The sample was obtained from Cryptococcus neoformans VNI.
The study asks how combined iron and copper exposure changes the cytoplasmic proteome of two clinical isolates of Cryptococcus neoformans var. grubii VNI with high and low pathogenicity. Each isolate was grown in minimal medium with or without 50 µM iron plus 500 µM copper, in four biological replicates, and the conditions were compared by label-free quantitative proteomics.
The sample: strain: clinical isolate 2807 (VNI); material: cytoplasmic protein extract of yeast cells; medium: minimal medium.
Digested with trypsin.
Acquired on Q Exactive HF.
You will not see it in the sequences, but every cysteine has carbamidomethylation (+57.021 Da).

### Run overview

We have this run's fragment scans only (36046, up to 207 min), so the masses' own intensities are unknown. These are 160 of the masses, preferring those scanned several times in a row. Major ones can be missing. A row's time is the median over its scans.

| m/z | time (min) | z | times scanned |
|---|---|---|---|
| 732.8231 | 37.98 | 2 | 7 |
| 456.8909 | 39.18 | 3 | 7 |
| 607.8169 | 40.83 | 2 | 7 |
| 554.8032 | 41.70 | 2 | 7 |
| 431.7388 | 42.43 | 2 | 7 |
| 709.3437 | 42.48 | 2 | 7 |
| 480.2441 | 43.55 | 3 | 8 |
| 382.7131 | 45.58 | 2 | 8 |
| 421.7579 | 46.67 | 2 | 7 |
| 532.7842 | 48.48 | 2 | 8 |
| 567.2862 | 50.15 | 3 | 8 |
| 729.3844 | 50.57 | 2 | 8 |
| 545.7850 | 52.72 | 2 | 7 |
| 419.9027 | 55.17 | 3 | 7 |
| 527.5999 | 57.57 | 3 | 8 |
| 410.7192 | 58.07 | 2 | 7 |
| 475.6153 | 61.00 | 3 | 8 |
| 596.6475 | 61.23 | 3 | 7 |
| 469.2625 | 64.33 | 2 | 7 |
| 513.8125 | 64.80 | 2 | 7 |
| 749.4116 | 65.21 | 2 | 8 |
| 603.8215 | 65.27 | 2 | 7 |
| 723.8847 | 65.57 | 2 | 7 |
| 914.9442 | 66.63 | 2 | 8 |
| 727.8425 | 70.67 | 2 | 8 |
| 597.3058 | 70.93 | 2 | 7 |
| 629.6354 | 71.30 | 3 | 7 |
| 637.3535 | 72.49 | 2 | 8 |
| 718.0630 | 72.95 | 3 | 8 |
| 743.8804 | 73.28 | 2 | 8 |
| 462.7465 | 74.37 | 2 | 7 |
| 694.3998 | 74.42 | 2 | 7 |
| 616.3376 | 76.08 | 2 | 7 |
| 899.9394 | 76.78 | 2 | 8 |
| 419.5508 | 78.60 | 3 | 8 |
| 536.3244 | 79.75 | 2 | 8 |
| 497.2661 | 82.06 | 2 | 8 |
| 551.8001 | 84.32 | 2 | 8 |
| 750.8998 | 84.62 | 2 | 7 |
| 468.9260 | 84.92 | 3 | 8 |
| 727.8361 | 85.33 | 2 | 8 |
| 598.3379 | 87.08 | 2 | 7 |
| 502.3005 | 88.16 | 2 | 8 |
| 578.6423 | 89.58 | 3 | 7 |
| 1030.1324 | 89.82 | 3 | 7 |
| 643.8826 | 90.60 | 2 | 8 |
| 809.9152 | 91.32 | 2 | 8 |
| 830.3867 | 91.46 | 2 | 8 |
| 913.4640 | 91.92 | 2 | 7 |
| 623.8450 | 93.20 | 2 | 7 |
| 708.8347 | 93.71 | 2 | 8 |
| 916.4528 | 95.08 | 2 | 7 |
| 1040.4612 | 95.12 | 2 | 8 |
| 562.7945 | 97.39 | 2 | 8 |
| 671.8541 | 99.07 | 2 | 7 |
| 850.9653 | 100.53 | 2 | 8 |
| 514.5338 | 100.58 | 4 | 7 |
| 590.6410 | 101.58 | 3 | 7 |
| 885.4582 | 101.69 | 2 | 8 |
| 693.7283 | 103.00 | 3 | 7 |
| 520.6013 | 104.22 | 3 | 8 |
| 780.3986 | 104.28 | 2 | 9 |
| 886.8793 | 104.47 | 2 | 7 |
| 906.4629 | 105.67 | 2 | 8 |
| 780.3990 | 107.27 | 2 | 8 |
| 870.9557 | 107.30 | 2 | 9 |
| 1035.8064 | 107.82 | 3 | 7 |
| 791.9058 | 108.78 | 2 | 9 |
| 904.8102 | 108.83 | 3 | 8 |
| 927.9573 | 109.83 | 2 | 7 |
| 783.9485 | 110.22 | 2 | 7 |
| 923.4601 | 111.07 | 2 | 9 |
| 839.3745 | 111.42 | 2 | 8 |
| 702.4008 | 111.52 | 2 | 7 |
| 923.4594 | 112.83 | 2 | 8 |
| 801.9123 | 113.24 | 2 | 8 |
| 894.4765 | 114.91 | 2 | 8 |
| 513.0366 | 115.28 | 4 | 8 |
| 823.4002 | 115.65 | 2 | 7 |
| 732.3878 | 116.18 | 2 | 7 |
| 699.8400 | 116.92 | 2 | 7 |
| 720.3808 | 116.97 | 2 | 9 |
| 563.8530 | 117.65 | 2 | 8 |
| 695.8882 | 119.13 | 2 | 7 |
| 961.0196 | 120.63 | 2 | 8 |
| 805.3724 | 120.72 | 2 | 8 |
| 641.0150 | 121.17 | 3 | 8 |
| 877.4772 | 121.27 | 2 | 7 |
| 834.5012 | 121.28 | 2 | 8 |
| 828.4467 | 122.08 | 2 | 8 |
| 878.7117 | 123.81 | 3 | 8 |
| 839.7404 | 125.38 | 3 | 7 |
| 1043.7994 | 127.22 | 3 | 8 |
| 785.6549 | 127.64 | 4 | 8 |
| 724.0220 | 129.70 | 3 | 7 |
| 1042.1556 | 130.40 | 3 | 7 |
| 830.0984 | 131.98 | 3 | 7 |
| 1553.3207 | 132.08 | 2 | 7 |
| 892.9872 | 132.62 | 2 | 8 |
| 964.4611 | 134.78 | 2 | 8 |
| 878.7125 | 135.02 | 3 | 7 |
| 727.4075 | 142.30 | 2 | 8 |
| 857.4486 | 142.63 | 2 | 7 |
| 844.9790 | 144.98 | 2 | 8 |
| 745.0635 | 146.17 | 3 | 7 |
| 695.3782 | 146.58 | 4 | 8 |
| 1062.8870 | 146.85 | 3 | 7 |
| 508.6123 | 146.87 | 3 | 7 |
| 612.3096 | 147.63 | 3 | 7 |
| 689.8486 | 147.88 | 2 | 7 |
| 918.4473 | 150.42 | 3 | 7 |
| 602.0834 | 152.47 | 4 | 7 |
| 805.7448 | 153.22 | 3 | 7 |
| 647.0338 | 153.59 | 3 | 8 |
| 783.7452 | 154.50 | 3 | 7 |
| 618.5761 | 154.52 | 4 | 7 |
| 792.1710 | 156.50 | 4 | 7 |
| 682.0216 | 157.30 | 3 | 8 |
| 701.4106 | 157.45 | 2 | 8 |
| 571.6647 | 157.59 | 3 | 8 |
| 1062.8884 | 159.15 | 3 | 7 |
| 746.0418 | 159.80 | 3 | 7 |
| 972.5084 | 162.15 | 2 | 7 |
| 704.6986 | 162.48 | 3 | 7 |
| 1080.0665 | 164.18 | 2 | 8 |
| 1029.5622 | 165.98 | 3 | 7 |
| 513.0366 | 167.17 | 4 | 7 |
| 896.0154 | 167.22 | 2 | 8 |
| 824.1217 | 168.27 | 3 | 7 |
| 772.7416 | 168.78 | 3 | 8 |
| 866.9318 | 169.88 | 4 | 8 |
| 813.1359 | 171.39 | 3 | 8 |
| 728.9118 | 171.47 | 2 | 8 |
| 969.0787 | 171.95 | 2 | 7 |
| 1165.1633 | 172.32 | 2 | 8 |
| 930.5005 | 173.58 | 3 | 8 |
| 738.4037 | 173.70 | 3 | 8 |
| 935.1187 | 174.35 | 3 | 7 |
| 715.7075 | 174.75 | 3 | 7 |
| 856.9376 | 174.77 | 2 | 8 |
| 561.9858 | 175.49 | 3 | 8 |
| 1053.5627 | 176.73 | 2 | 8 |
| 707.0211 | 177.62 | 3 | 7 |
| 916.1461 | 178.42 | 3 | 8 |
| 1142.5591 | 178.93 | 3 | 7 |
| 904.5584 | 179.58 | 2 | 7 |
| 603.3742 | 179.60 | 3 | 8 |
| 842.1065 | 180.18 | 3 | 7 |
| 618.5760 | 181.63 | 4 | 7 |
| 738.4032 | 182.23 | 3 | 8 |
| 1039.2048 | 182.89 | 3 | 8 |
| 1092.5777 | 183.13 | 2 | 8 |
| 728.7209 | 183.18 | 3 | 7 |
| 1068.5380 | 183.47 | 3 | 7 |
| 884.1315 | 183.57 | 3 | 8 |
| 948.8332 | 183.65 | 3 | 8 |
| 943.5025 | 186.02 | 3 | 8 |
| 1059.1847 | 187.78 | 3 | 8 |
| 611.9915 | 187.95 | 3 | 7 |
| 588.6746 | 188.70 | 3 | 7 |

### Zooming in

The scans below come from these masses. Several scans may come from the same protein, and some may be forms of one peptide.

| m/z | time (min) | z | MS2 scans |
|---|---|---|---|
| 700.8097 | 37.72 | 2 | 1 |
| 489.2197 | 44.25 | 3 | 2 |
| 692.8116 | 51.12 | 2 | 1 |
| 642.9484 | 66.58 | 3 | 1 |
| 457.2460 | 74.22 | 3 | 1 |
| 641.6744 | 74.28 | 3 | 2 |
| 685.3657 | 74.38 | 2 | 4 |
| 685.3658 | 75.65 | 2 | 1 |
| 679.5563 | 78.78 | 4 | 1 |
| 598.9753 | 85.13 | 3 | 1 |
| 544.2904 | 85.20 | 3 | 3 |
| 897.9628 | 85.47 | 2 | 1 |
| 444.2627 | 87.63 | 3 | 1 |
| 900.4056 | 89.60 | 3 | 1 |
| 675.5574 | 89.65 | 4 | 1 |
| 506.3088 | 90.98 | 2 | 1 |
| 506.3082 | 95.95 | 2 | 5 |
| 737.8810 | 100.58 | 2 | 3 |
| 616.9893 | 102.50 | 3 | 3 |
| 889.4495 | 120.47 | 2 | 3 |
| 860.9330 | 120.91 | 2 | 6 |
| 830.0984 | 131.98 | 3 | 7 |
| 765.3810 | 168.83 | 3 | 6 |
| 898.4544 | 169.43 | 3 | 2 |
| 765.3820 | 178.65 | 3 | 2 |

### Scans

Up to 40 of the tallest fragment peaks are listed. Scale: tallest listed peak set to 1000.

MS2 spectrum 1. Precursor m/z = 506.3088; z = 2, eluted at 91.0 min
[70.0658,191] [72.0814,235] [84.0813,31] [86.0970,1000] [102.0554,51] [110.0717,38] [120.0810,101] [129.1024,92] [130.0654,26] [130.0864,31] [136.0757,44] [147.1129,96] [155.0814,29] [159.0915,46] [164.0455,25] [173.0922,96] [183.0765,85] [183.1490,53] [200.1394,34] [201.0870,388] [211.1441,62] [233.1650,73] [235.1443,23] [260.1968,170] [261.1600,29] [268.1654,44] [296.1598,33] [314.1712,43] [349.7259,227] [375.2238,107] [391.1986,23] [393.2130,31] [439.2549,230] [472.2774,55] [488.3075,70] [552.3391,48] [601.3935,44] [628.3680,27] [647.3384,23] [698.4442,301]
Possible identities:
* EALPLLDIK	firm
Identified fragments: 70.0658 [Imm-P] | 84.0813 [Imm-K-NH3] | 86.0970 [Imm-L/I] | 102.0554 [a1] | 129.1024 [y1-H2O] | 130.0864 [y1-NH3] | 147.1129 [y1] | 173.0922 [a2] | 183.0765 [b2-H2O] | 183.1490 [internal LP-CO] | 201.0870 [b2] | 211.1441 [internal LP] | 260.1968 [y2] | 296.1598 [b3-H2O] | 314.1712 [b3] | 349.7259 [y6²⁺] | 375.2238 [y3] | 393.2130 [b4-H2O] | 439.2549 [internal PLLD] | 488.3075 [y4] | 552.3391 [internal PLLDI] | 601.3935 [y5] | 698.4442 [y6]

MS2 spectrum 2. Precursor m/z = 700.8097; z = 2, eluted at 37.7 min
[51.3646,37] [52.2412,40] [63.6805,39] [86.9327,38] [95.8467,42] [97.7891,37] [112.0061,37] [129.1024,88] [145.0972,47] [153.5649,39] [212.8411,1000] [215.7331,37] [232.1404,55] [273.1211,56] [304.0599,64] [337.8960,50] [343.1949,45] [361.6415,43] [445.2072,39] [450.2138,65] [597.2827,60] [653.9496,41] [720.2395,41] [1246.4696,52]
Possible identities:
* ATSNAETEFAM[Oxidation]GR	good
Identified fragments: 145.0972 [a2] | 232.1404 [y2] | 445.2072 [b5] | 450.2138 [y4] | 597.2827 [y5]

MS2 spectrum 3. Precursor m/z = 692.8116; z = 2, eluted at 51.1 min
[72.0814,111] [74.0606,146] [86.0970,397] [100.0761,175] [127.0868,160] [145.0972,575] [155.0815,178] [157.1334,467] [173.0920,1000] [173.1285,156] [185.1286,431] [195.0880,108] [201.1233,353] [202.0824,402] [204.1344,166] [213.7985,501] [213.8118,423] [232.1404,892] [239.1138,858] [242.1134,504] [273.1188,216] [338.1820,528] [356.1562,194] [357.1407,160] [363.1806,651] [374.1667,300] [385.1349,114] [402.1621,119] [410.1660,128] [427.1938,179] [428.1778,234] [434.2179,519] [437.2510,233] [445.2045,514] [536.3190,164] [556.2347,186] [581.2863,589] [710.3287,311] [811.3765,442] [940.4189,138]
Compared with scan 2, this peptide measures about 16.00 Da lighter. Shared peaks include scan 2's b5 and y2. Moved by the same mass: that scan's y4 to 434.2179, y5 to 581.2863.
Possible identities:
* ATSNAETEFAMGR	firm
Identified fragments: 74.0606 [Imm-T] | 145.0972 [a2] | 155.0815 [b2-H2O] | 173.0920 [b2] | 202.0824 [internal SN] | 232.1404 [y2] | 242.1134 [b3-H2O] | 273.1188 [internal SNA] | 356.1562 [b4-H2O] | 357.1407 [b4-NH3] | 363.1806 [y3] | 374.1667 [b4] | 402.1621 [internal SNAE] | 427.1938 [b5-H2O] | 428.1778 [b5-NH3] | 434.2179 [y4] | 445.2045 [b5] | 556.2347 [b6-H2O] | 581.2863 [y5] | 710.3287 [y6] | 811.3765 [y7] | 940.4189 [y8]

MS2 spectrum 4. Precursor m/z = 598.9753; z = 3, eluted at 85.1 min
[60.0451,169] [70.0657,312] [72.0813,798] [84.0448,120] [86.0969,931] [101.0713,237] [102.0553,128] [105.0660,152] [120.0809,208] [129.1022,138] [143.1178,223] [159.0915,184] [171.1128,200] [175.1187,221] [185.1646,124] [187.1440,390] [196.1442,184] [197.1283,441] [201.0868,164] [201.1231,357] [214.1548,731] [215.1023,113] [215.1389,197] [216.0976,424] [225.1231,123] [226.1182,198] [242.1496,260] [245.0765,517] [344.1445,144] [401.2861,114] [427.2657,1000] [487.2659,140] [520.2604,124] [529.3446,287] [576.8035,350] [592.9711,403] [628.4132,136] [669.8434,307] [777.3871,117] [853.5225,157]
Possible identities:
* QISQWLENEHELLR	good
Identified fragments: 60.0451 [Imm-S] | 84.0448 [Imm-E-H2O] | 86.0969 [Imm-L/I] | 101.0713 [a1] | 102.0553 [Imm-E] | 159.0915 [Imm-W] | 175.1187 [y1] | 214.1548 [a2] | 225.1231 [b2-NH3] | 242.1496 [b2] | 401.2861 [y3] | 520.2604 [y8²⁺] | 576.8035 [y9²⁺] | 592.9711 [prec-H2O³⁺] | 669.8434 [y10²⁺] | 777.3871 [y12²⁺]

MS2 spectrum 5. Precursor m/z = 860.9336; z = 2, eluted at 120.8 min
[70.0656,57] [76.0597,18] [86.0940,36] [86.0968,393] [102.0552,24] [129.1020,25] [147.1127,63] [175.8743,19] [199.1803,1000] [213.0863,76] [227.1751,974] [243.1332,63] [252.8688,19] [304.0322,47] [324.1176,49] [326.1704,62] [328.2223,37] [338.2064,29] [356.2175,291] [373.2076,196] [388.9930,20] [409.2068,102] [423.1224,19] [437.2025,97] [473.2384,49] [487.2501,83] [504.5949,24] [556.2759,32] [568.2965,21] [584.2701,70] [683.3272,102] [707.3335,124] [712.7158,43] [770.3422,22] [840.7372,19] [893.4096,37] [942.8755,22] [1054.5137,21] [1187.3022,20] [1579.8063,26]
Possible identities:
* LIEPDLFWGYNPEK	firm
Identified fragments: 70.0656 [Imm-P] | 86.0968 [Imm-L/I] | 102.0552 [Imm-E] | 129.1020 [y1-H2O] | 147.1127 [y1] | 199.1803 [a2] | 213.0863 [internal PD] | 227.1751 [b2] | 243.1332 [internal IE] | 326.1704 [internal PDL] | 328.2223 [a3] | 338.2064 [b3-H2O] | 356.2175 [b3] | 373.2076 [y3] | 473.2384 [internal PDLF] | 487.2501 [y4] | 568.2965 [b5] | 683.3272 [y11²⁺] | 707.3335 [y6] | 893.4096 [y7]

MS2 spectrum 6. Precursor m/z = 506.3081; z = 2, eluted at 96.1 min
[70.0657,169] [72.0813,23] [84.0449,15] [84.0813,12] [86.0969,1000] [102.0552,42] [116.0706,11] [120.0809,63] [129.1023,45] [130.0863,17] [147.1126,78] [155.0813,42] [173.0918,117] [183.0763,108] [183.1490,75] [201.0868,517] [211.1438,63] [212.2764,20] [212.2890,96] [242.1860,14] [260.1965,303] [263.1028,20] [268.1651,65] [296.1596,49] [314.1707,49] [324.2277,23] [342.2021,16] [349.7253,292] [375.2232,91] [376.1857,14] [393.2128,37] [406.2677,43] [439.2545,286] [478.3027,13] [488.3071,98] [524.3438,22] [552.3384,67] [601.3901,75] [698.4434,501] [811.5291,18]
Same precursor as scan 1, but 5 min later. The peaks in common include scan 1's b3, y1, y2, y3, y4, y5, y6 and y6²⁺.
Possible identities:
* EALPLLDIK	firm
Identified fragments: 70.0657 [Imm-P] | 84.0449 [Imm-E-H2O] | 84.0813 [Imm-K-NH3] | 86.0969 [Imm-L/I] | 102.0552 [a1] | 129.1023 [y1-H2O] | 130.0863 [y1-NH3] | 147.1126 [y1] | 173.0918 [a2] | 183.0763 [b2-H2O] | 183.1490 [internal LP-CO] | 201.0868 [b2] | 211.1438 [internal LP] | 242.1860 [y2-H2O] | 260.1965 [y2] | 296.1596 [b3-H2O] | 314.1707 [b3] | 324.2277 [internal LPL] | 342.2021 [internal LLD] | 349.7253 [y6²⁺] | 375.2232 [y3] | 393.2128 [b4-H2O] | 406.2677 [y7²⁺] | 439.2545 [internal PLLD] | 488.3071 [y4] | 552.3384 [internal PLLDI] | 601.3901 [y5] | 698.4434 [y6] | 811.5291 [y7]

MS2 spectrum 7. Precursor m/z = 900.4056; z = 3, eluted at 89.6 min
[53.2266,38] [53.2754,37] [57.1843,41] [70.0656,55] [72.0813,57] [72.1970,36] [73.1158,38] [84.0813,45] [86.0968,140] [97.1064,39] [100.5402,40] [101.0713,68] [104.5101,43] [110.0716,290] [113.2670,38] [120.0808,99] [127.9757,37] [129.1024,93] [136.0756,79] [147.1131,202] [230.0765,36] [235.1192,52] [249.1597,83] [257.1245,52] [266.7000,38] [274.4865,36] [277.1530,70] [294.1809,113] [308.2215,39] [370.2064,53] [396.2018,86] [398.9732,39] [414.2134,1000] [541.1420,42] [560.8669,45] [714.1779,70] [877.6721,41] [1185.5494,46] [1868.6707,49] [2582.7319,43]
Possible identities:
* YIHPSEVGTSLGSGMGGMHSMSAMFK	tentative
Identified fragments: 70.0656 [Imm-P] | 72.0813 [Imm-V] | 84.0813 [Imm-K-NH3] | 86.0968 [Imm-L/I] | 110.0716 [Imm-H] | 120.0808 [Imm-F] | 129.1024 [y1-H2O] | 136.0756 [Imm-Y] | 147.1131 [y1] | 235.1192 [internal HP] | 249.1597 [a2] | 277.1530 [b2] | 294.1809 [y2] | 396.2018 [b3-H2O] | 414.2134 [b3]

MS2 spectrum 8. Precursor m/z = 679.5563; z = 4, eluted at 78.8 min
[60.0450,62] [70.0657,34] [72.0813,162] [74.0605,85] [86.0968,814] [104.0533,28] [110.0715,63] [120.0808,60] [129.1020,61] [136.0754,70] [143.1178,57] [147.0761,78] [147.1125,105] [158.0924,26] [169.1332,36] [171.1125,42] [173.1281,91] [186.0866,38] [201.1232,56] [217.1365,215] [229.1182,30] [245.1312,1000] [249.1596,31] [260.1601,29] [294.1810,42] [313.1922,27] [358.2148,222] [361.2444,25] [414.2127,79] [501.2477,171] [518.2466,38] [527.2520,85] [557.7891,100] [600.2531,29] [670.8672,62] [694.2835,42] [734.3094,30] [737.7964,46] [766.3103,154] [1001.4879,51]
Possible identities:
* YIHPSEVGTSLGSGMGGM[Oxidation]HSMSAMFK	speculative
* YIHPSEVGTSLGSGMGGMHSM[Oxidation]SAMFK	speculative
* YIHPSEVGTSLGSGMGGMHSMSAM[Oxidation]FK	speculative
Identified fragments for the first candidate: 60.0450 [Imm-S] | 70.0657 [Imm-P] | 72.0813 [Imm-V] | 74.0605 [y1²⁺] | 86.0968 [Imm-L/I] | 104.0533 [Imm-M] | 110.0715 [Imm-H] | 120.0808 [Imm-F] | 129.1020 [y1-H2O] | 136.0754 [Imm-Y] | 143.1178 [internal LG-CO] | 147.1125 [y1] | 171.1125 [internal LG] | 173.1281 [internal SL-CO] | 201.1232 [internal SL] | 229.1182 [internal EV] | 249.1596 [a2] | 294.1810 [y2] | 414.2127 [b3] | 527.2520 [b10-H2O²⁺] | 600.2531 [y11²⁺] | 694.2835 [y13²⁺] | 734.3094 [y15-CH4SO²⁺] | 737.7964 [y14²⁺] | 766.3103 [y15²⁺]

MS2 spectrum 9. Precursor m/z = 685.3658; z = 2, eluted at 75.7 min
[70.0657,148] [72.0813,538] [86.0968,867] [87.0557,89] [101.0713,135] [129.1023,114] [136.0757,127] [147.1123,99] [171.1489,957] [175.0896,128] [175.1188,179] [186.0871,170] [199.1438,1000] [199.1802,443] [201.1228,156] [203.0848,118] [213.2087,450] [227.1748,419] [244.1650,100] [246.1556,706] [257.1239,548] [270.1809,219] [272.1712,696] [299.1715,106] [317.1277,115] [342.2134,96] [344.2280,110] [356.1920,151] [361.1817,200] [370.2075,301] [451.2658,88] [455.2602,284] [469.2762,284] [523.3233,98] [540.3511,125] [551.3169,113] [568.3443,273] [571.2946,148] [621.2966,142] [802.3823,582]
Possible identities:
* VVAGQLPTGWDAR	firm
Identified fragments: 70.0657 [Imm-P] | 72.0813 [Imm-V] | 86.0968 [Imm-L/I] | 101.0713 [Imm-Q] | 171.1489 [a2] | 175.1188 [y1] | 186.0871 [internal GQ] | 199.1438 [b2] | 246.1556 [y2] | 257.1239 [internal AGQ] | 270.1809 [b3] | 299.1715 [internal GQL] | 356.1920 [internal VAGQ] | 361.1817 [y3] | 370.2075 [internal AGQL] | 455.2602 [b5] | 540.3511 [a6] | 551.3169 [b6-NH3] | 568.3443 [b6] | 802.3823 [y7]

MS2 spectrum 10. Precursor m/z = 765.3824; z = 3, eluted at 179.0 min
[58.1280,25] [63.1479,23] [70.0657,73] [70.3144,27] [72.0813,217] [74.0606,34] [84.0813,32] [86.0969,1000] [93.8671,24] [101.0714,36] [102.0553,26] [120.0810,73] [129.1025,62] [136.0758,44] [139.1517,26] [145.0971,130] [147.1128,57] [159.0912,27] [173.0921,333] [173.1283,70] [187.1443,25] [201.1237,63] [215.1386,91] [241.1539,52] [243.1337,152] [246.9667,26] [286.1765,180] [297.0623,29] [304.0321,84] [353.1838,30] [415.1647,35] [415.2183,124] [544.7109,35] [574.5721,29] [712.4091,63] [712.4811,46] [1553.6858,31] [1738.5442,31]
Possible identities:
* TAIEMGASIQGIVAYTSTHTDK	tentative
Identified fragments: 72.0813 [Imm-V] | 74.0606 [y1²⁺] | 84.0813 [Imm-K-NH3] | 86.0969 [Imm-L/I] | 101.0714 [Imm-Q] | 102.0553 [Imm-E] | 129.1025 [y1-H2O] | 136.0758 [Imm-Y] | 145.0971 [a2] | 147.1128 [y1] | 173.0921 [b2] | 173.1283 [internal SI-CO] | 201.1237 [internal SI] | 215.1386 [internal IE-CO] | 243.1337 [internal IE] | 286.1765 [b3] | 415.2183 [b4]

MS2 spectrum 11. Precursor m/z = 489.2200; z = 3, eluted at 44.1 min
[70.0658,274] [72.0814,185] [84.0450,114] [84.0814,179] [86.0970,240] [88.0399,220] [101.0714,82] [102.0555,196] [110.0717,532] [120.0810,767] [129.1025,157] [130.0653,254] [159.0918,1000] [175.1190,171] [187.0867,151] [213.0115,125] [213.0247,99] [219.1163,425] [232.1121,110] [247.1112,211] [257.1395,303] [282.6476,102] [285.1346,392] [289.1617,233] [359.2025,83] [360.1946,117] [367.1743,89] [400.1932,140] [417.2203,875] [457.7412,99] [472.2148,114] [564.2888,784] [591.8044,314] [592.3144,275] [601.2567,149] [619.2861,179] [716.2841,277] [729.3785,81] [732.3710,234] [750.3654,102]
Possible identities:
* KGGDNEDWFQNR	firm
Identified fragments: 84.0450 [Imm-E-H2O] | 84.0814 [Imm-K-NH3] | 88.0399 [Imm-D] | 101.0714 [Imm-Q] | 102.0555 [Imm-E] | 120.0810 [Imm-F] | 159.0918 [Imm-W] | 175.1190 [y1] | 282.6476 [y4²⁺] | 289.1617 [y2] | 367.1743 [y5-NH3²⁺] | 400.1932 [y3-NH3] | 417.2203 [y3] | 472.2148 [b5] | 564.2888 [y4] | 601.2567 [b6] | 716.2841 [b7] | 750.3654 [y5]

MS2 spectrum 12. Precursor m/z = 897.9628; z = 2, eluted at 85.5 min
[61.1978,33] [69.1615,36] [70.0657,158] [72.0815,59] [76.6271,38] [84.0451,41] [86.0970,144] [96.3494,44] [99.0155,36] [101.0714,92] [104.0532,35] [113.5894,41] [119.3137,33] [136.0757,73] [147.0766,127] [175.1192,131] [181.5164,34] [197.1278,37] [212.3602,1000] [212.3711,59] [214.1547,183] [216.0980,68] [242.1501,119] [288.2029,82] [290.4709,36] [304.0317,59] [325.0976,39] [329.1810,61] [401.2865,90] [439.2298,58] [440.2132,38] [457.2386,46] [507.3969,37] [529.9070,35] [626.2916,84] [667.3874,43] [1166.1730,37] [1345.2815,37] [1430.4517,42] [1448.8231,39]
Same neutral mass as scan 4, at another charge and at about the same time. Shared peaks include that scan's b2, y1 and y3.
Possible identities:
* QISQWLENEHELLR	firm
Identified fragments: 84.0451 [Imm-E-H2O] | 86.0970 [Imm-L/I] | 101.0714 [a1] | 175.1192 [y1] | 214.1547 [a2] | 242.1501 [b2] | 288.2029 [y2] | 329.1810 [b3] | 401.2865 [y3] | 439.2298 [b4-H2O] | 440.2132 [b4-NH3] | 457.2386 [b4] | 626.2916 [b5-NH3] | 667.3874 [y5]

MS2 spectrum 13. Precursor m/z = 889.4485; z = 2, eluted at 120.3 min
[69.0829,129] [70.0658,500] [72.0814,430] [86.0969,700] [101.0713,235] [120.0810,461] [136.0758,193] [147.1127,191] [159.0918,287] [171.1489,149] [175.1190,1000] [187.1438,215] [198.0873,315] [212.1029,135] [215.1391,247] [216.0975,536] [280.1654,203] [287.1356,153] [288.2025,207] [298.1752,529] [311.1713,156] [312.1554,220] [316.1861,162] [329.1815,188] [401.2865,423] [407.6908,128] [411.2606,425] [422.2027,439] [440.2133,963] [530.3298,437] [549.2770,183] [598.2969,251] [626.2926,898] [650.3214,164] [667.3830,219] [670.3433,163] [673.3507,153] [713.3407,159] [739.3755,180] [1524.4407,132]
Relative to scan 12, this peptide measures about 17.03 Da lighter. Recurring here: that scan's y1, y2, y3 and y5. Shifted by that mass: that scan's b3 to 312.1554, b4 to 440.2133.
Possible identities:
* [Gln->pyro-Glu]-QISQWLENEHELLR	firm
Identified fragments: 86.0969 [Imm-L/I] | 101.0713 [Imm-Q] | 159.0918 [Imm-W] | 175.1190 [y1] | 198.0873 [internal SQ-H2O] | 216.0975 [internal SQ] | 288.2025 [y2] | 311.1713 [internal ISQ-H2O] | 312.1554 [b3] | 329.1815 [internal ISQ] | 401.2865 [y3] | 422.2027 [b4-H2O] | 440.2133 [b4] | 530.3298 [y4] | 598.2969 [a5] | 626.2926 [b5] | 667.3830 [y5] | 739.3755 [b6]

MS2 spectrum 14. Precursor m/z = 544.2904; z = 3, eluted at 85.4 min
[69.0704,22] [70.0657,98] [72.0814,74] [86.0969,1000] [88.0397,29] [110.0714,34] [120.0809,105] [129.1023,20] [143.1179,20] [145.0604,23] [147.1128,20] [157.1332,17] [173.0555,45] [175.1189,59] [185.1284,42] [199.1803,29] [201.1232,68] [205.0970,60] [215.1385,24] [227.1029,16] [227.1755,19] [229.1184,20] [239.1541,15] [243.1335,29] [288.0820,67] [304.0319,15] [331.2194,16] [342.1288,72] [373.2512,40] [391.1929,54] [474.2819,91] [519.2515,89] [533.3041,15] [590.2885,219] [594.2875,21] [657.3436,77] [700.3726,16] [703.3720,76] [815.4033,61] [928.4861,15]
Possible identities:
* RFGLPEDIIAQTDR	firm
Identified fragments: 70.0657 [Imm-P] | 86.0969 [Imm-L/I] | 88.0397 [Imm-D] | 120.0809 [Imm-F] | 157.1332 [internal IA-CO] | 175.1189 [y1] | 185.1284 [internal IA] | 199.1803 [internal II-CO] | 201.1232 [internal DI-CO] | 205.0970 [internal FG] | 227.1029 [internal PE] | 227.1755 [internal II] | 229.1184 [internal DI] | 342.1288 [internal PED] | 391.1929 [y3] | 474.2819 [b4] | 519.2515 [y4] | 590.2885 [y5] | 700.3726 [b6] | 703.3720 [y6] | 815.4033 [b7] | 928.4861 [b8]

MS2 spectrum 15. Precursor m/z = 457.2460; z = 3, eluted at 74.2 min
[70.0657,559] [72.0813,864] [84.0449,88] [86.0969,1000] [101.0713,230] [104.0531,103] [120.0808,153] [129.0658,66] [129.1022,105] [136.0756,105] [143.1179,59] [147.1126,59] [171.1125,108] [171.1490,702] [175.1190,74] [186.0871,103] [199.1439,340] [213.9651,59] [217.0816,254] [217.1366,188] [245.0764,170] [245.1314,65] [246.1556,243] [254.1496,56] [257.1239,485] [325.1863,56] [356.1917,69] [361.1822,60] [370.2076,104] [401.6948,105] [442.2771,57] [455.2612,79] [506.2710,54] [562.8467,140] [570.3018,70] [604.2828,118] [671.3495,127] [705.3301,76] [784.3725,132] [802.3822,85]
Same neutral mass as scan 9, in a different charge state. Recurring here: scan 9's b2, b5, y1, y2, y3 and y7.
Possible identities:
* VVAGQLPTGWDAR	firm
Identified fragments: 70.0657 [Imm-P] | 72.0813 [Imm-V] | 84.0449 [Imm-Q-NH3] | 86.0969 [Imm-L/I] | 101.0713 [Imm-Q] | 129.0658 [internal AG] | 143.1179 [internal VA-CO] | 171.1125 [internal VA] | 171.1490 [a2] | 175.1190 [y1] | 186.0871 [internal GQ] | 199.1439 [b2] | 246.1556 [y2] | 257.1239 [internal AGQ] | 356.1917 [internal VAGQ] | 361.1822 [y3] | 370.2076 [internal AGQL] | 401.6948 [y7²⁺] | 455.2612 [b5] | 604.2828 [y5] | 705.3301 [y6] | 784.3725 [y7-H2O] | 802.3822 [y7]

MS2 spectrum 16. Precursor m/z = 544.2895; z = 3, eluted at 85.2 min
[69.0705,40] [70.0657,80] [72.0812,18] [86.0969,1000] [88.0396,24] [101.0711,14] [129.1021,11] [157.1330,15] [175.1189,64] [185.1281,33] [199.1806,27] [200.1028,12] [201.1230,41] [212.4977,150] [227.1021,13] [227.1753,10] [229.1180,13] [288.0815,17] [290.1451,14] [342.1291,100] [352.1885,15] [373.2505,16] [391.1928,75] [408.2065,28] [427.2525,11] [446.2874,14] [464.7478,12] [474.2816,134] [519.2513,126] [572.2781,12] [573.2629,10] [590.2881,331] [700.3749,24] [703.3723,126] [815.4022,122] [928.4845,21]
The same precursor as scan 14 and at about the same time. Shared peaks include that scan's b6, b7, b8, y1, y3, y4, y5 and y6.
Possible identities:
* RFGLPEDIIAQTDR	firm
Identified fragments: 70.0657 [Imm-P] | 86.0969 [Imm-L/I] | 88.0396 [Imm-D] | 101.0711 [Imm-Q] | 157.1330 [internal IA-CO] | 175.1189 [y1] | 185.1281 [internal IA] | 199.1806 [internal II-CO] | 200.1028 [internal AQ] | 201.1230 [internal DI-CO] | 227.1021 [internal PE] | 227.1753 [internal II] | 229.1180 [internal DI] | 290.1451 [y2] | 342.1291 [internal PED] | 352.1885 [y6²⁺] | 391.1928 [y3] | 408.2065 [b7²⁺] | 446.2874 [a4] | 464.7478 [b8²⁺] | 474.2816 [b4] | 519.2513 [y4] | 572.2781 [y5-H2O] | 573.2629 [y5-NH3] | 590.2881 [y5] | 700.3749 [b6] | 703.3723 [y6] | 815.4022 [b7] | 928.4845 [b8]

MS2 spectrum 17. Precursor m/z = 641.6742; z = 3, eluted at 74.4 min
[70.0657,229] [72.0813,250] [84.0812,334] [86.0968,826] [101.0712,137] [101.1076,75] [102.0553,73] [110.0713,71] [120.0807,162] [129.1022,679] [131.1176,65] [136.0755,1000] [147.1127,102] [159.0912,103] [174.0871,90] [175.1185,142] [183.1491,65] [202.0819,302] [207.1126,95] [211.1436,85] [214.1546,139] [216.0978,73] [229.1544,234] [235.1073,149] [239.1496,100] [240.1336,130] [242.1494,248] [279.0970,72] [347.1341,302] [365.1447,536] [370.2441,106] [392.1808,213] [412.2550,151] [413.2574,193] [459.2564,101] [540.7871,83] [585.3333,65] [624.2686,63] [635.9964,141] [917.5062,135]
Compared with scan 12, this peptide measures about 128.09 Da heavier. Shared peaks include scan 12's y1. Shifted by that mass: scan 12's b2 to 370.2441 (b3 here), b4 to 585.3333 (b5 here).
Possible identities:
* KQISQWLENEHELLR	tentative
Identified fragments: 84.0812 [Imm-K-NH3] | 86.0968 [Imm-L/I] | 101.0712 [Imm-Q] | 101.1076 [a1] | 102.0553 [Imm-E] | 110.0713 [Imm-H] | 120.0807 [b2-H2O²⁺] | 159.0912 [Imm-W] | 175.1185 [y1] | 239.1496 [b2-H2O] | 240.1336 [b2-NH3] | 370.2441 [b3] | 585.3333 [b5] | 635.9964 [prec-NH3³⁺]

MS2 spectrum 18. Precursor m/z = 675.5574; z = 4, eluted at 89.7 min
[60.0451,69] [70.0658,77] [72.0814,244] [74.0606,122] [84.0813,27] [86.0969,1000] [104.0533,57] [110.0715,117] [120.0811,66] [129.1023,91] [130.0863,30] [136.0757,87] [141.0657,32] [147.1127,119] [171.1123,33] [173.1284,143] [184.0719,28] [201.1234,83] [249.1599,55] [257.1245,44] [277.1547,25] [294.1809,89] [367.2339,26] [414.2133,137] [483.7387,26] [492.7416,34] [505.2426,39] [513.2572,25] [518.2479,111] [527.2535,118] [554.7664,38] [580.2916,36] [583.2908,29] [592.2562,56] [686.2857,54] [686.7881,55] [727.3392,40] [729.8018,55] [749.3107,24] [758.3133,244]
Possible identities:
* YIHPSEVGTSLGSGMGGMHSMSAMFK	good
Identified fragments: 60.0451 [Imm-S] | 70.0658 [Imm-P] | 72.0814 [Imm-V] | 74.0606 [y1²⁺] | 84.0813 [Imm-K-NH3] | 86.0969 [Imm-L/I] | 104.0533 [Imm-M] | 110.0715 [Imm-H] | 120.0811 [Imm-F] | 129.1023 [y1-H2O] | 130.0863 [y1-NH3] | 136.0757 [Imm-Y] | 147.1127 [y1] | 171.1123 [internal LG] | 173.1284 [internal SL-CO] | 201.1234 [internal SL] | 249.1599 [a2] | 277.1547 [b2] | 294.1809 [y2] | 414.2133 [b3] | 483.7387 [b9-H2O²⁺] | 492.7416 [b9²⁺] | 527.2535 [b10-H2O²⁺] | 580.2916 [b5-H2O] | 583.2908 [y5] | 592.2562 [y11²⁺] | 686.2857 [y13²⁺] | 686.7881 [y13²⁺ 13C] | 727.3392 [b6] | 729.8018 [y14²⁺] | 749.3107 [y15-H2O²⁺] | 758.3133 [y15²⁺]

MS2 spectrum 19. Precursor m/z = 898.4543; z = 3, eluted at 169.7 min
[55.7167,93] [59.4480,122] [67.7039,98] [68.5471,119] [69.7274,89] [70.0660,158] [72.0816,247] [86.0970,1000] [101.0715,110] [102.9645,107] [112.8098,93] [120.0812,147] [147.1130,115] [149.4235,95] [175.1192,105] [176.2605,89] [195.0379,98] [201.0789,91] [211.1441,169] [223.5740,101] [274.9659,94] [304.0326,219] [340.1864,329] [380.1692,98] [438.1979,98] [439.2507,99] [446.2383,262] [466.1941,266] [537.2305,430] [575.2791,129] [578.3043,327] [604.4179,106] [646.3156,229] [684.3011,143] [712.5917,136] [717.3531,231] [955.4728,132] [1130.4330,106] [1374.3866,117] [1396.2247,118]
Possible identities:
* GFIQEIELNHDLEPLEVAAEEAAR	good
Identified fragments: 70.0660 [Imm-P] | 72.0816 [Imm-V] | 86.0970 [Imm-L/I] | 101.0715 [Imm-Q] | 120.0812 [Imm-F] | 175.1192 [y1] | 211.1441 [internal PL] | 340.1864 [internal LEP] | 446.2383 [b4] | 575.2791 [b5] | 578.3043 [y11²⁺] | 646.3156 [y6] | 717.3531 [y7]

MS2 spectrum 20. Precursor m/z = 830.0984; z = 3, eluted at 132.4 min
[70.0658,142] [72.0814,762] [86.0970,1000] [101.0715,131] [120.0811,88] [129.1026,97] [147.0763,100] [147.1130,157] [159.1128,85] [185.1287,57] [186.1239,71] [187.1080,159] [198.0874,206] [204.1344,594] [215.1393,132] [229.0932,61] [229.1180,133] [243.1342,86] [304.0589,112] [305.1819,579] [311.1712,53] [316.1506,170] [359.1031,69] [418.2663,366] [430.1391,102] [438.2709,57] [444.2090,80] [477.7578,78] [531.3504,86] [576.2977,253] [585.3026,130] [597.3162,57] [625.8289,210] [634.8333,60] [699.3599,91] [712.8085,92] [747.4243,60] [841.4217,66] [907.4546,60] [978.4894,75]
Possible identities:
* IPVGACATALQSVEIACDTILTGK	good
Identified fragments: 70.0658 [Imm-P] | 72.0814 [Imm-V] | 86.0970 [Imm-L/I] | 101.0715 [Imm-Q] | 129.1026 [y1-H2O] | 147.1130 [y1] | 185.1287 [internal AL] | 186.1239 [y2-H2O] | 187.1080 [y2-NH3] | 204.1344 [y2] | 215.1393 [internal TI] | 229.1180 [internal VE] | 243.1342 [internal EI] | 305.1819 [y3] | 316.1506 [internal SVE] | 418.2663 [y4] | 438.2709 [b5] | 444.2090 [internal QSVE] | 531.3504 [y5] | 747.4243 [y7] | 841.4217 [b9] | 907.4546 [y8] | 978.4894 [y9]

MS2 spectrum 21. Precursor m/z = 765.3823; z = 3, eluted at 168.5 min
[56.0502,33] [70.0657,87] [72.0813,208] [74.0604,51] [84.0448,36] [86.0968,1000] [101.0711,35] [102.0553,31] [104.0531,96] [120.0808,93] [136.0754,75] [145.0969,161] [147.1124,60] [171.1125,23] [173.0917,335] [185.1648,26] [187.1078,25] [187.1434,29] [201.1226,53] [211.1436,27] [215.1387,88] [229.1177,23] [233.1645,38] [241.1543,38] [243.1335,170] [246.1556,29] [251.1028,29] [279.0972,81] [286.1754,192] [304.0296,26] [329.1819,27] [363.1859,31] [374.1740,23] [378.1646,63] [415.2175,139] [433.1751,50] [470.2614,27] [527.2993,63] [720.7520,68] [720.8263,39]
Possible identities:
* TAIEMGASIQGIVAYTSTHTDK	tentative
Identified fragments: 72.0813 [Imm-V] | 74.0604 [y1²⁺] | 84.0448 [Imm-E-H2O] | 86.0968 [Imm-L/I] | 101.0711 [Imm-Q] | 102.0553 [Imm-E] | 104.0531 [Imm-M] | 136.0754 [Imm-Y] | 145.0969 [a2] | 147.1124 [y1] | 171.1125 [internal GI] | 173.0917 [b2] | 201.1226 [internal SI] | 215.1387 [internal IE-CO] | 243.1335 [internal IE] | 286.1754 [b3] | 329.1819 [internal SIQ] | 363.1859 [y3] | 374.1740 [internal IEM] | 415.2175 [b4]

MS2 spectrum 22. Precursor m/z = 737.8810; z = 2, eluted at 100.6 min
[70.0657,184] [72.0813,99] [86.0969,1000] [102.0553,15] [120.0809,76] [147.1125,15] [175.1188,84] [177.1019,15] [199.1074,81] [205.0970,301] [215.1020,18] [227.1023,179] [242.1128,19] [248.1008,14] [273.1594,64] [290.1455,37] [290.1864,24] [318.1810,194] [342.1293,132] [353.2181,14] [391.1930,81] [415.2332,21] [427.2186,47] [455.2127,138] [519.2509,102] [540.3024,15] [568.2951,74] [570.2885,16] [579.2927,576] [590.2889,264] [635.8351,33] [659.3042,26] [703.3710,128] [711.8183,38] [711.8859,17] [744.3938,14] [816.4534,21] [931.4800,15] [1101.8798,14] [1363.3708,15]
Against scan 16, the neutral mass is about 156.10 Da lighter. Recurring here: that scan's y1, y2, y3, y4, y5 and y6. Shifted by that mass: that scan's b4 to 318.1810 (b3 here), b7 to 659.3042 (b6 here).
Possible identities:
* FGLPEDIIAQTDR	firm
Identified fragments: 70.0657 [Imm-P] | 86.0969 [Imm-L/I] | 102.0553 [Imm-E] | 120.0809 [Imm-F] | 175.1188 [y1] | 177.1019 [a2] | 199.1074 [internal PE-CO] | 205.0970 [b2] | 227.1023 [internal PE] | 290.1455 [y2] | 290.1864 [a3] | 318.1810 [b3] | 342.1293 [internal PED] | 391.1930 [y3] | 415.2332 [b4] | 455.2127 [internal LPED] | 519.2509 [y4] | 568.2951 [internal PEDII] | 570.2885 [y10-H2O²⁺] | 579.2927 [y10²⁺] | 590.2889 [y5] | 635.8351 [y11²⁺] | 659.3042 [b6] | 703.3710 [y6] | 816.4534 [y7] | 931.4800 [y8]

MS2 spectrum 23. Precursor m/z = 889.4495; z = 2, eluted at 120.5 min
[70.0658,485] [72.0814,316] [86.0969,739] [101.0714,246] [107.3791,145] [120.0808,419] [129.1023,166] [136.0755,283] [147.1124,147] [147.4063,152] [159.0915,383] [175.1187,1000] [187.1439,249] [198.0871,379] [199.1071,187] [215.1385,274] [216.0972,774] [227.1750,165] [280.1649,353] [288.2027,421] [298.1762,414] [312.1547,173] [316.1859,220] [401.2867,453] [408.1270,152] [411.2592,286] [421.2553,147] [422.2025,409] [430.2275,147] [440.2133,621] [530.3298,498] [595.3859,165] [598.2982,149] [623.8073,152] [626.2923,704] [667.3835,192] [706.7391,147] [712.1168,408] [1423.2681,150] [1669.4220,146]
Same precursor as scan 13 and at about the same time. Recurring here: scan 13's b3, b4, b5, y1, y2, y3, y4 and y5.
Possible identities:
* [Gln->pyro-Glu]-QISQWLENEHELLR	firm
Identified fragments: 86.0969 [Imm-L/I] | 101.0714 [Imm-Q] | 159.0915 [Imm-W] | 175.1187 [y1] | 198.0871 [internal SQ-H2O] | 216.0972 [internal SQ] | 227.1750 [internal LL] | 288.2027 [y2] | 312.1547 [b3] | 401.2867 [y3] | 422.2025 [b4-H2O] | 440.2133 [b4] | 530.3298 [y4] | 598.2982 [a5] | 626.2923 [b5] | 667.3835 [y5]

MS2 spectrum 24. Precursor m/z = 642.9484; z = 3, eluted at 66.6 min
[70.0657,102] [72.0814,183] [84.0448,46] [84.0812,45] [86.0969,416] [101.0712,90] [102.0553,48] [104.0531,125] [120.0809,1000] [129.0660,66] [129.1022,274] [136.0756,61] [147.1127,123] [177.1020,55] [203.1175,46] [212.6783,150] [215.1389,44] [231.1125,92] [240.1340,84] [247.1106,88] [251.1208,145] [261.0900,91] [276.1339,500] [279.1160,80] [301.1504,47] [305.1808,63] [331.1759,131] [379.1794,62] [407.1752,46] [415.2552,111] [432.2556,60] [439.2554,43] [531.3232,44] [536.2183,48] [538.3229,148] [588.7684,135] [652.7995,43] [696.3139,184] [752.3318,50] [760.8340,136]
Possible identities:
* AGFMESQGCGVHVMMSAK	good
Identified fragments: 72.0814 [Imm-V] | 84.0448 [Imm-E-H2O] | 84.0812 [Imm-K-NH3] | 101.0712 [a2] | 102.0553 [Imm-E] | 104.0531 [Imm-M] | 120.0809 [Imm-F] | 129.0660 [b2] | 129.1022 [y1-H2O] | 147.1127 [y1] | 251.1208 [internal FM-CO] | 261.0900 [internal ME] | 276.1339 [b3] | 279.1160 [internal FM] | 305.1808 [y3] | 379.1794 [a4] | 407.1752 [b4] | 536.2183 [b5] | 588.7684 [y11²⁺] | 652.7995 [y12²⁺] | 696.3139 [y13²⁺] | 760.8340 [y14²⁺]

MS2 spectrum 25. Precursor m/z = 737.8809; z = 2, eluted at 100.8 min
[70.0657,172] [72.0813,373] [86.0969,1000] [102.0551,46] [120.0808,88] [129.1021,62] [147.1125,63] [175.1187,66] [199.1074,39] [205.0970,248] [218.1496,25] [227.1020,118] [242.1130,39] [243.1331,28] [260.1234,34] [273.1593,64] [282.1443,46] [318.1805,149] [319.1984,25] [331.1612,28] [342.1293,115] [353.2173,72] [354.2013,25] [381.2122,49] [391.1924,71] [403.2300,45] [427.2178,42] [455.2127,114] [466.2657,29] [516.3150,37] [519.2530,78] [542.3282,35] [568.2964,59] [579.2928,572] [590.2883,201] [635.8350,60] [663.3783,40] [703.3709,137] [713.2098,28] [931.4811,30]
The same precursor as scan 22 and at about the same time. Shared peaks include that scan's y1, y3, y4, y5, y6, y8, y10²⁺ and y11²⁺.
Possible identities:
* FGLPEDIIAQTDR	firm
Identified fragments: 70.0657 [Imm-P] | 86.0969 [Imm-L/I] | 102.0551 [Imm-E] | 120.0808 [Imm-F] | 175.1187 [y1] | 199.1074 [internal PE-CO] | 205.0970 [b2] | 227.1020 [internal PE] | 318.1805 [b3] | 342.1293 [internal PED] | 391.1924 [y3] | 455.2127 [internal LPED] | 519.2530 [y4] | 568.2964 [internal PEDII] | 579.2928 [y10²⁺] | 590.2883 [y5] | 635.8350 [y11²⁺] | 703.3709 [y6] | 931.4811 [y8]

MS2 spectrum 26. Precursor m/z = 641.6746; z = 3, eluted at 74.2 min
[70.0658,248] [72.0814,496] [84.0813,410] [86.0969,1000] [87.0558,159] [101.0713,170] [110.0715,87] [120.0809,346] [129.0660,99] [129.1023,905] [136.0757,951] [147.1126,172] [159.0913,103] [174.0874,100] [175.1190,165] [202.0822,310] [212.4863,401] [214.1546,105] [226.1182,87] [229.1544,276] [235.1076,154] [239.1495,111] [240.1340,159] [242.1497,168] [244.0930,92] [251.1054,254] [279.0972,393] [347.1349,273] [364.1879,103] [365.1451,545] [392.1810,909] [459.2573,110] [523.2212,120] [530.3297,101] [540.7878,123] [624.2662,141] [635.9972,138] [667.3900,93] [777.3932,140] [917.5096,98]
Relative to scan 23, the neutral mass is about 145.12 Da heavier. Recurring here: scan 23's y1, y4 and y5.
Possible identities:
* KQISQWLENEHELLR	good
Identified fragments: 84.0813 [Imm-K-NH3] | 86.0969 [Imm-L/I] | 87.0558 [Imm-N] | 101.0713 [Imm-Q] | 110.0715 [Imm-H] | 120.0809 [b2-H2O²⁺] | 159.0913 [Imm-W] | 175.1190 [y1] | 239.1495 [b2-H2O] | 240.1340 [b2-NH3] | 530.3297 [y4] | 635.9972 [prec-NH3³⁺] | 667.3900 [y5] | 777.3932 [y12²⁺]

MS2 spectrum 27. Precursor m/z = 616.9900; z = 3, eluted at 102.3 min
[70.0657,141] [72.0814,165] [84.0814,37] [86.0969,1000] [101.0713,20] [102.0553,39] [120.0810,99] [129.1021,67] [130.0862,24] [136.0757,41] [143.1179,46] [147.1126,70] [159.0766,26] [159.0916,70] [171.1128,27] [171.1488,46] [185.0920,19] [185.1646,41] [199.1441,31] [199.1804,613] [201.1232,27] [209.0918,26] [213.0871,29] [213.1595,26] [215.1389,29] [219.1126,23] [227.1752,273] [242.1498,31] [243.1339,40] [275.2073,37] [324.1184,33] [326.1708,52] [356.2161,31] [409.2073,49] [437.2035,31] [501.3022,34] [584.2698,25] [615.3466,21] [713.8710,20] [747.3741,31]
Relative to scan 5, this peptide measures about 128.10 Da heavier. Shared peaks include scan 5's b2, b3 and y1. Shifted by that mass, divided by the ion's charge: that scan's y3 to 501.3022 (y4 here), y4 to 615.3466 (y5 here), y11²⁺ to 747.3741 (y12²⁺ here).
Possible identities:
* LIEPDLFWGYNPEKK	good
Identified fragments: 70.0657 [Imm-P] | 84.0814 [Imm-K-NH3] | 86.0969 [Imm-L/I] | 102.0553 [Imm-E] | 120.0810 [Imm-F] | 129.1021 [y1-H2O] | 130.0862 [y1-NH3] | 136.0757 [Imm-Y] | 147.1126 [y1] | 159.0916 [Imm-W] | 185.0920 [internal PD-CO] | 199.1804 [a2] | 213.0871 [internal PD] | 215.1389 [internal IE-CO] | 227.1752 [b2] | 242.1498 [y4-H2O²⁺] | 243.1339 [internal IE] | 275.2073 [y2] | 326.1708 [internal PDL] | 356.2161 [b3] | 501.3022 [y4] | 615.3466 [y5] | 747.3741 [y12²⁺]

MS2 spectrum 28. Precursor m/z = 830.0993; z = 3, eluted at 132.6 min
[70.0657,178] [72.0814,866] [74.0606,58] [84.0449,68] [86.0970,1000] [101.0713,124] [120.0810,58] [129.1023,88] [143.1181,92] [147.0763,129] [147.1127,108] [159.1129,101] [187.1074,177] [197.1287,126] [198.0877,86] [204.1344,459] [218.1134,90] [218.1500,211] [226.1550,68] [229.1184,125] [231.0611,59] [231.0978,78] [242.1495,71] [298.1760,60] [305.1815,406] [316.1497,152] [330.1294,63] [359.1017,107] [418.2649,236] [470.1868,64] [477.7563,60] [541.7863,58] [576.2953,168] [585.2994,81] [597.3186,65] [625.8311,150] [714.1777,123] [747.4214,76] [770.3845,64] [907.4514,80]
Same precursor as scan 20 and at about the same time. Recurring here: that scan's y1, y2, y3, y4, y7 and y8.
Possible identities:
* IPVGACATALQSVEIACDTILTGK	good
Identified fragments: 70.0657 [Imm-P] | 72.0814 [Imm-V] | 74.0606 [y1²⁺] | 84.0449 [Imm-E-H2O] | 86.0970 [Imm-L/I] | 101.0713 [Imm-Q] | 129.1023 [y1-H2O] | 147.1127 [y1] | 187.1074 [y2-NH3] | 197.1287 [internal PV] | 204.1344 [y2] | 229.1184 [internal VE] | 242.1495 [internal LQ] | 305.1815 [y3] | 316.1497 [internal SVE] | 418.2649 [y4] | 747.4214 [y7] | 770.3845 [b8] | 907.4514 [y8]

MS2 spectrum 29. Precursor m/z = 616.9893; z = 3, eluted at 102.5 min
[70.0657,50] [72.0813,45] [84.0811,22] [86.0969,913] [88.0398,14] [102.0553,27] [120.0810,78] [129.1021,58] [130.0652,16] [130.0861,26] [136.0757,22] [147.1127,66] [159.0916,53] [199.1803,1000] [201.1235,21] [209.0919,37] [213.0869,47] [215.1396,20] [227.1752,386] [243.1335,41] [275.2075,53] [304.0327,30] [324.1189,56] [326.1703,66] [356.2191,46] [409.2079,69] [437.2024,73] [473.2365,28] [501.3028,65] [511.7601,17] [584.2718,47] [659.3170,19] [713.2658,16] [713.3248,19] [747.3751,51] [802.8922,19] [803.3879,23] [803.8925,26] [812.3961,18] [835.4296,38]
The same precursor as scan 27 and at about the same time. Recurring here: that scan's b2, b3, y1, y2, y4 and y12²⁺.
Possible identities:
* LIEPDLFWGYNPEKK	good
Identified fragments: 70.0657 [Imm-P] | 84.0811 [Imm-K-NH3] | 86.0969 [Imm-L/I] | 88.0398 [Imm-D] | 102.0553 [Imm-E] | 120.0810 [Imm-F] | 129.1021 [y1-H2O] | 130.0861 [y1-NH3] | 136.0757 [Imm-Y] | 147.1127 [y1] | 159.0916 [Imm-W] | 199.1803 [a2] | 213.0869 [internal PD] | 215.1396 [internal IE-CO] | 227.1752 [b2] | 243.1335 [internal IE] | 275.2075 [y2] | 326.1703 [internal PDL] | 356.2191 [b3] | 473.2365 [internal PDLF] | 501.3028 [y4] | 659.3170 [internal PDLFW] | 747.3751 [y12²⁺] | 802.8922 [y13-H2O²⁺] | 803.3879 [y13-NH3²⁺] | 803.8925 [y13-NH3²⁺ 13C] | 835.4296 [y7]

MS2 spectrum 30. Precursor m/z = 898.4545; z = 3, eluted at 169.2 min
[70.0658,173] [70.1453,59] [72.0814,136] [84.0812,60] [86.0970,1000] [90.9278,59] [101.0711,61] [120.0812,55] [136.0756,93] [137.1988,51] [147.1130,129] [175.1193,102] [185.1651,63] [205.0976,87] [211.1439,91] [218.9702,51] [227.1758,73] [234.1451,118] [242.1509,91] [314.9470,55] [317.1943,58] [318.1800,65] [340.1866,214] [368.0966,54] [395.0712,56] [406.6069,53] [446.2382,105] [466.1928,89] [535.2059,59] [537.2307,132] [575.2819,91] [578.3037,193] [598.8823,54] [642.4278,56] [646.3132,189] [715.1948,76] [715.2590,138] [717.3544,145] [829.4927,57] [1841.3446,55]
Same precursor as scan 19 and at about the same time. The peaks in common include scan 19's b4, b5, y1, y6, y7 and y11²⁺.
Possible identities:
* GFIQEIELNHDLEPLEVAAEEAAR	good
Identified fragments: 70.0658 [Imm-P] | 72.0814 [Imm-V] | 86.0970 [Imm-L/I] | 101.0711 [Imm-Q] | 120.0812 [Imm-F] | 175.1193 [y1] | 205.0976 [b2] | 211.1439 [internal PL] | 242.1509 [internal IQ] | 317.1943 [y3] | 318.1800 [b3] | 340.1866 [internal LEP] | 446.2382 [b4] | 575.2819 [b5] | 578.3037 [y11²⁺] | 646.3132 [y6] | 717.3544 [y7]

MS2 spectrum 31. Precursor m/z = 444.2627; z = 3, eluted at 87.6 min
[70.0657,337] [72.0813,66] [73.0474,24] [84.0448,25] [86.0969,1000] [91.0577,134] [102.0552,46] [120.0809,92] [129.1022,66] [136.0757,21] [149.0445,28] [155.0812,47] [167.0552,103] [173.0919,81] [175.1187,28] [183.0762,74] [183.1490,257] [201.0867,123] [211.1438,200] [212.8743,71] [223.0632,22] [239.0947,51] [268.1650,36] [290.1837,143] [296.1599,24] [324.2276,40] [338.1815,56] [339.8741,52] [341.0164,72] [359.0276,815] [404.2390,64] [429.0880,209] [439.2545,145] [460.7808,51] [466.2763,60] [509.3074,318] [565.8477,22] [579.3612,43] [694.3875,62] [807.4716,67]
Compared with scan 1, this peptide measures about 319.16 Da heavier. The peaks in common include that scan's b2. Moved by the same mass, divided by the ion's charge: that scan's y1 to 466.2763 (y3 here), y2 to 579.3612 (y4 here), y3 to 694.3875 (y5 here), y4 to 807.4716 (y6 here), y6²⁺ to 509.3074 (y8²⁺ here).
Possible identities:
* EALPLLDIKYR	firm
Identified fragments: 70.0657 [Imm-P] | 84.0448 [Imm-E-H2O] | 86.0969 [Imm-L/I] | 102.0552 [a1] | 136.0757 [Imm-Y] | 173.0919 [a2] | 175.1187 [y1] | 183.0762 [b2-H2O] | 183.1490 [internal LP-CO] | 201.0867 [b2] | 211.1438 [internal LP] | 290.1837 [y4²⁺] | 296.1599 [b3-H2O] | 324.2276 [internal LPL] | 338.1815 [y2] | 339.8741 [y8³⁺] | 404.2390 [y6²⁺] | 439.2545 [internal PLLD] | 460.7808 [y7²⁺] | 466.2763 [y3] | 509.3074 [y8²⁺] | 565.8477 [y9²⁺] | 579.3612 [y4] | 694.3875 [y5] | 807.4716 [y6]

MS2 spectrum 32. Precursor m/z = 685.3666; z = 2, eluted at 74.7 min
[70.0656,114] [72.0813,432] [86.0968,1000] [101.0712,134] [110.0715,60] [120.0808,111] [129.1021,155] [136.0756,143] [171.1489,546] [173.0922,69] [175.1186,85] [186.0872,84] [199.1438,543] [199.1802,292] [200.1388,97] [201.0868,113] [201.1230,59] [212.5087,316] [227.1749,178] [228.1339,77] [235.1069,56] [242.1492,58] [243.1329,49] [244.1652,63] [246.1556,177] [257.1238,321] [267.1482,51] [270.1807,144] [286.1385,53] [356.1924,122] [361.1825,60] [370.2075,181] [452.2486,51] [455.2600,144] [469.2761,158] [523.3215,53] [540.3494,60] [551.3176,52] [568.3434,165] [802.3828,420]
The same precursor as scan 9. Shared peaks include that scan's b2, b3, b5, b6, y1, y2, y3 and y7.
Possible identities:
* VVAGQLPTGWDAR	firm
Identified fragments: 70.0656 [Imm-P] | 72.0813 [Imm-V] | 86.0968 [Imm-L/I] | 101.0712 [Imm-Q] | 171.1489 [a2] | 175.1186 [y1] | 186.0872 [internal GQ] | 199.1438 [b2] | 228.1339 [internal VAG] | 242.1492 [internal QL] | 246.1556 [y2] | 257.1238 [internal AGQ] | 270.1807 [b3] | 356.1924 [internal VAGQ] | 361.1825 [y3] | 370.2075 [internal AGQL] | 455.2600 [b5] | 540.3494 [a6] | 551.3176 [b6-NH3] | 568.3434 [b6] | 802.3828 [y7]

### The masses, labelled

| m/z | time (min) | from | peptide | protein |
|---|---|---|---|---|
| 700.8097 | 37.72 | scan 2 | ATSNAETEFAM[Oxidation]GR | Fatty acid synthase subunit alpha, fungi type (J9VSX5) |
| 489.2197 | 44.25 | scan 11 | KGGDNEDWFQNR | Fatty acid synthase subunit alpha, fungi type (J9VSX5) |
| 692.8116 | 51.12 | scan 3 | ATSNAETEFAMGR | Fatty acid synthase subunit alpha, fungi type (J9VSX5) |
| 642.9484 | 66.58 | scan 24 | AGFMESQGCGVHVMMSAK | Fatty acid synthase subunit alpha, fungi type (J9VSX5) |
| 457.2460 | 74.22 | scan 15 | VVAGQLPTGWDAR | Fatty acid synthase subunit alpha, fungi type (J9VSX5) |
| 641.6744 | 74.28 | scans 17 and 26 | KQISQWLENEHELLR | Fatty acid synthase subunit alpha, fungi type (J9VSX5) |
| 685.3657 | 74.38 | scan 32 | VVAGQLPTGWDAR | Fatty acid synthase subunit alpha, fungi type (J9VSX5) |
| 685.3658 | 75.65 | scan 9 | VVAGQLPTGWDAR | Fatty acid synthase subunit alpha, fungi type (J9VSX5) |
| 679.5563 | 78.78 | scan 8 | YIHPSEVGTSLGSGMGGM[Oxidation]HSMSAMFK (site uncertain) | Fatty acid synthase subunit alpha, fungi type (J9VSX5) |
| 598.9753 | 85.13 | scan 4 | QISQWLENEHELLR | Fatty acid synthase subunit alpha, fungi type (J9VSX5) |
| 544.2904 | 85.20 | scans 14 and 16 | RFGLPEDIIAQTDR | Fatty acid synthase subunit alpha, fungi type (J9VSX5) |
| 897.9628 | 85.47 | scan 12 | QISQWLENEHELLR | Fatty acid synthase subunit alpha, fungi type (J9VSX5) |
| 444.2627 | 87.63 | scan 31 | EALPLLDIKYR | Fatty acid synthase subunit alpha, fungi type (J9VSX5) |
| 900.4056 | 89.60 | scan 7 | YIHPSEVGTSLGSGMGGMHSMSAMFK (uncertain) | Fatty acid synthase subunit alpha, fungi type (J9VSX5), if the peptide is right |
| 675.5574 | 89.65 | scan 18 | YIHPSEVGTSLGSGMGGMHSMSAMFK | Fatty acid synthase subunit alpha, fungi type (J9VSX5) |
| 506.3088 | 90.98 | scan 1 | EALPLLDIK | Fatty acid synthase subunit alpha, fungi type (J9VSX5) |
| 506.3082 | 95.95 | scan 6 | EALPLLDIK | Fatty acid synthase subunit alpha, fungi type (J9VSX5) |
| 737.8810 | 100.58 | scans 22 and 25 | FGLPEDIIAQTDR | Fatty acid synthase subunit alpha, fungi type (J9VSX5) |
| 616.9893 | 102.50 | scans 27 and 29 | LIEPDLFWGYNPEKK | Fatty acid synthase subunit alpha, fungi type (J9VSX5) |
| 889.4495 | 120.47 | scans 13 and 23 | [Gln->pyro-Glu]-QISQWLENEHELLR | Fatty acid synthase subunit alpha, fungi type (J9VSX5) |
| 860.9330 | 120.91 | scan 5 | LIEPDLFWGYNPEK | Fatty acid synthase subunit alpha, fungi type (J9VSX5) |
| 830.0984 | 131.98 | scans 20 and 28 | IPVGACATALQSVEIACDTILTGK | Fatty acid synthase subunit alpha, fungi type (J9VSX5) |
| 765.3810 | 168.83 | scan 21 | TAIEMGASIQGIVAYTSTHTDK (uncertain) | Fatty acid synthase subunit alpha, fungi type (J9VSX5), if the peptide is right |
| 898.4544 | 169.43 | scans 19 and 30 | GFIQEIELNHDLEPLEVAAEEAAR | Fatty acid synthase subunit alpha, fungi type (J9VSX5) |
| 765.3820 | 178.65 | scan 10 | TAIEMGASIQGIVAYTSTHTDK (uncertain) | Fatty acid synthase subunit alpha, fungi type (J9VSX5), if the peptide is right |

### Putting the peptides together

- Scans 1, 2, 3, 4, 5, 6, 8, 9, 11, 12, 13, 14, 15, 16, 18, 19, 20, 22, 23, 24, 25, 26, 27, 28, 29, 30, 31 and 32: 15 peptides of Fatty acid synthase subunit alpha, fungi type (CNAG_02100, J9VSX5). These scans cover residues 674-712, 752-778, 805-830, 868-891, 916-928, 942-959, 1004-1014, 1023-1037 and 1044-1055 of its 1438 residues. Scans 7, 10, 17 and 21 may belong here too.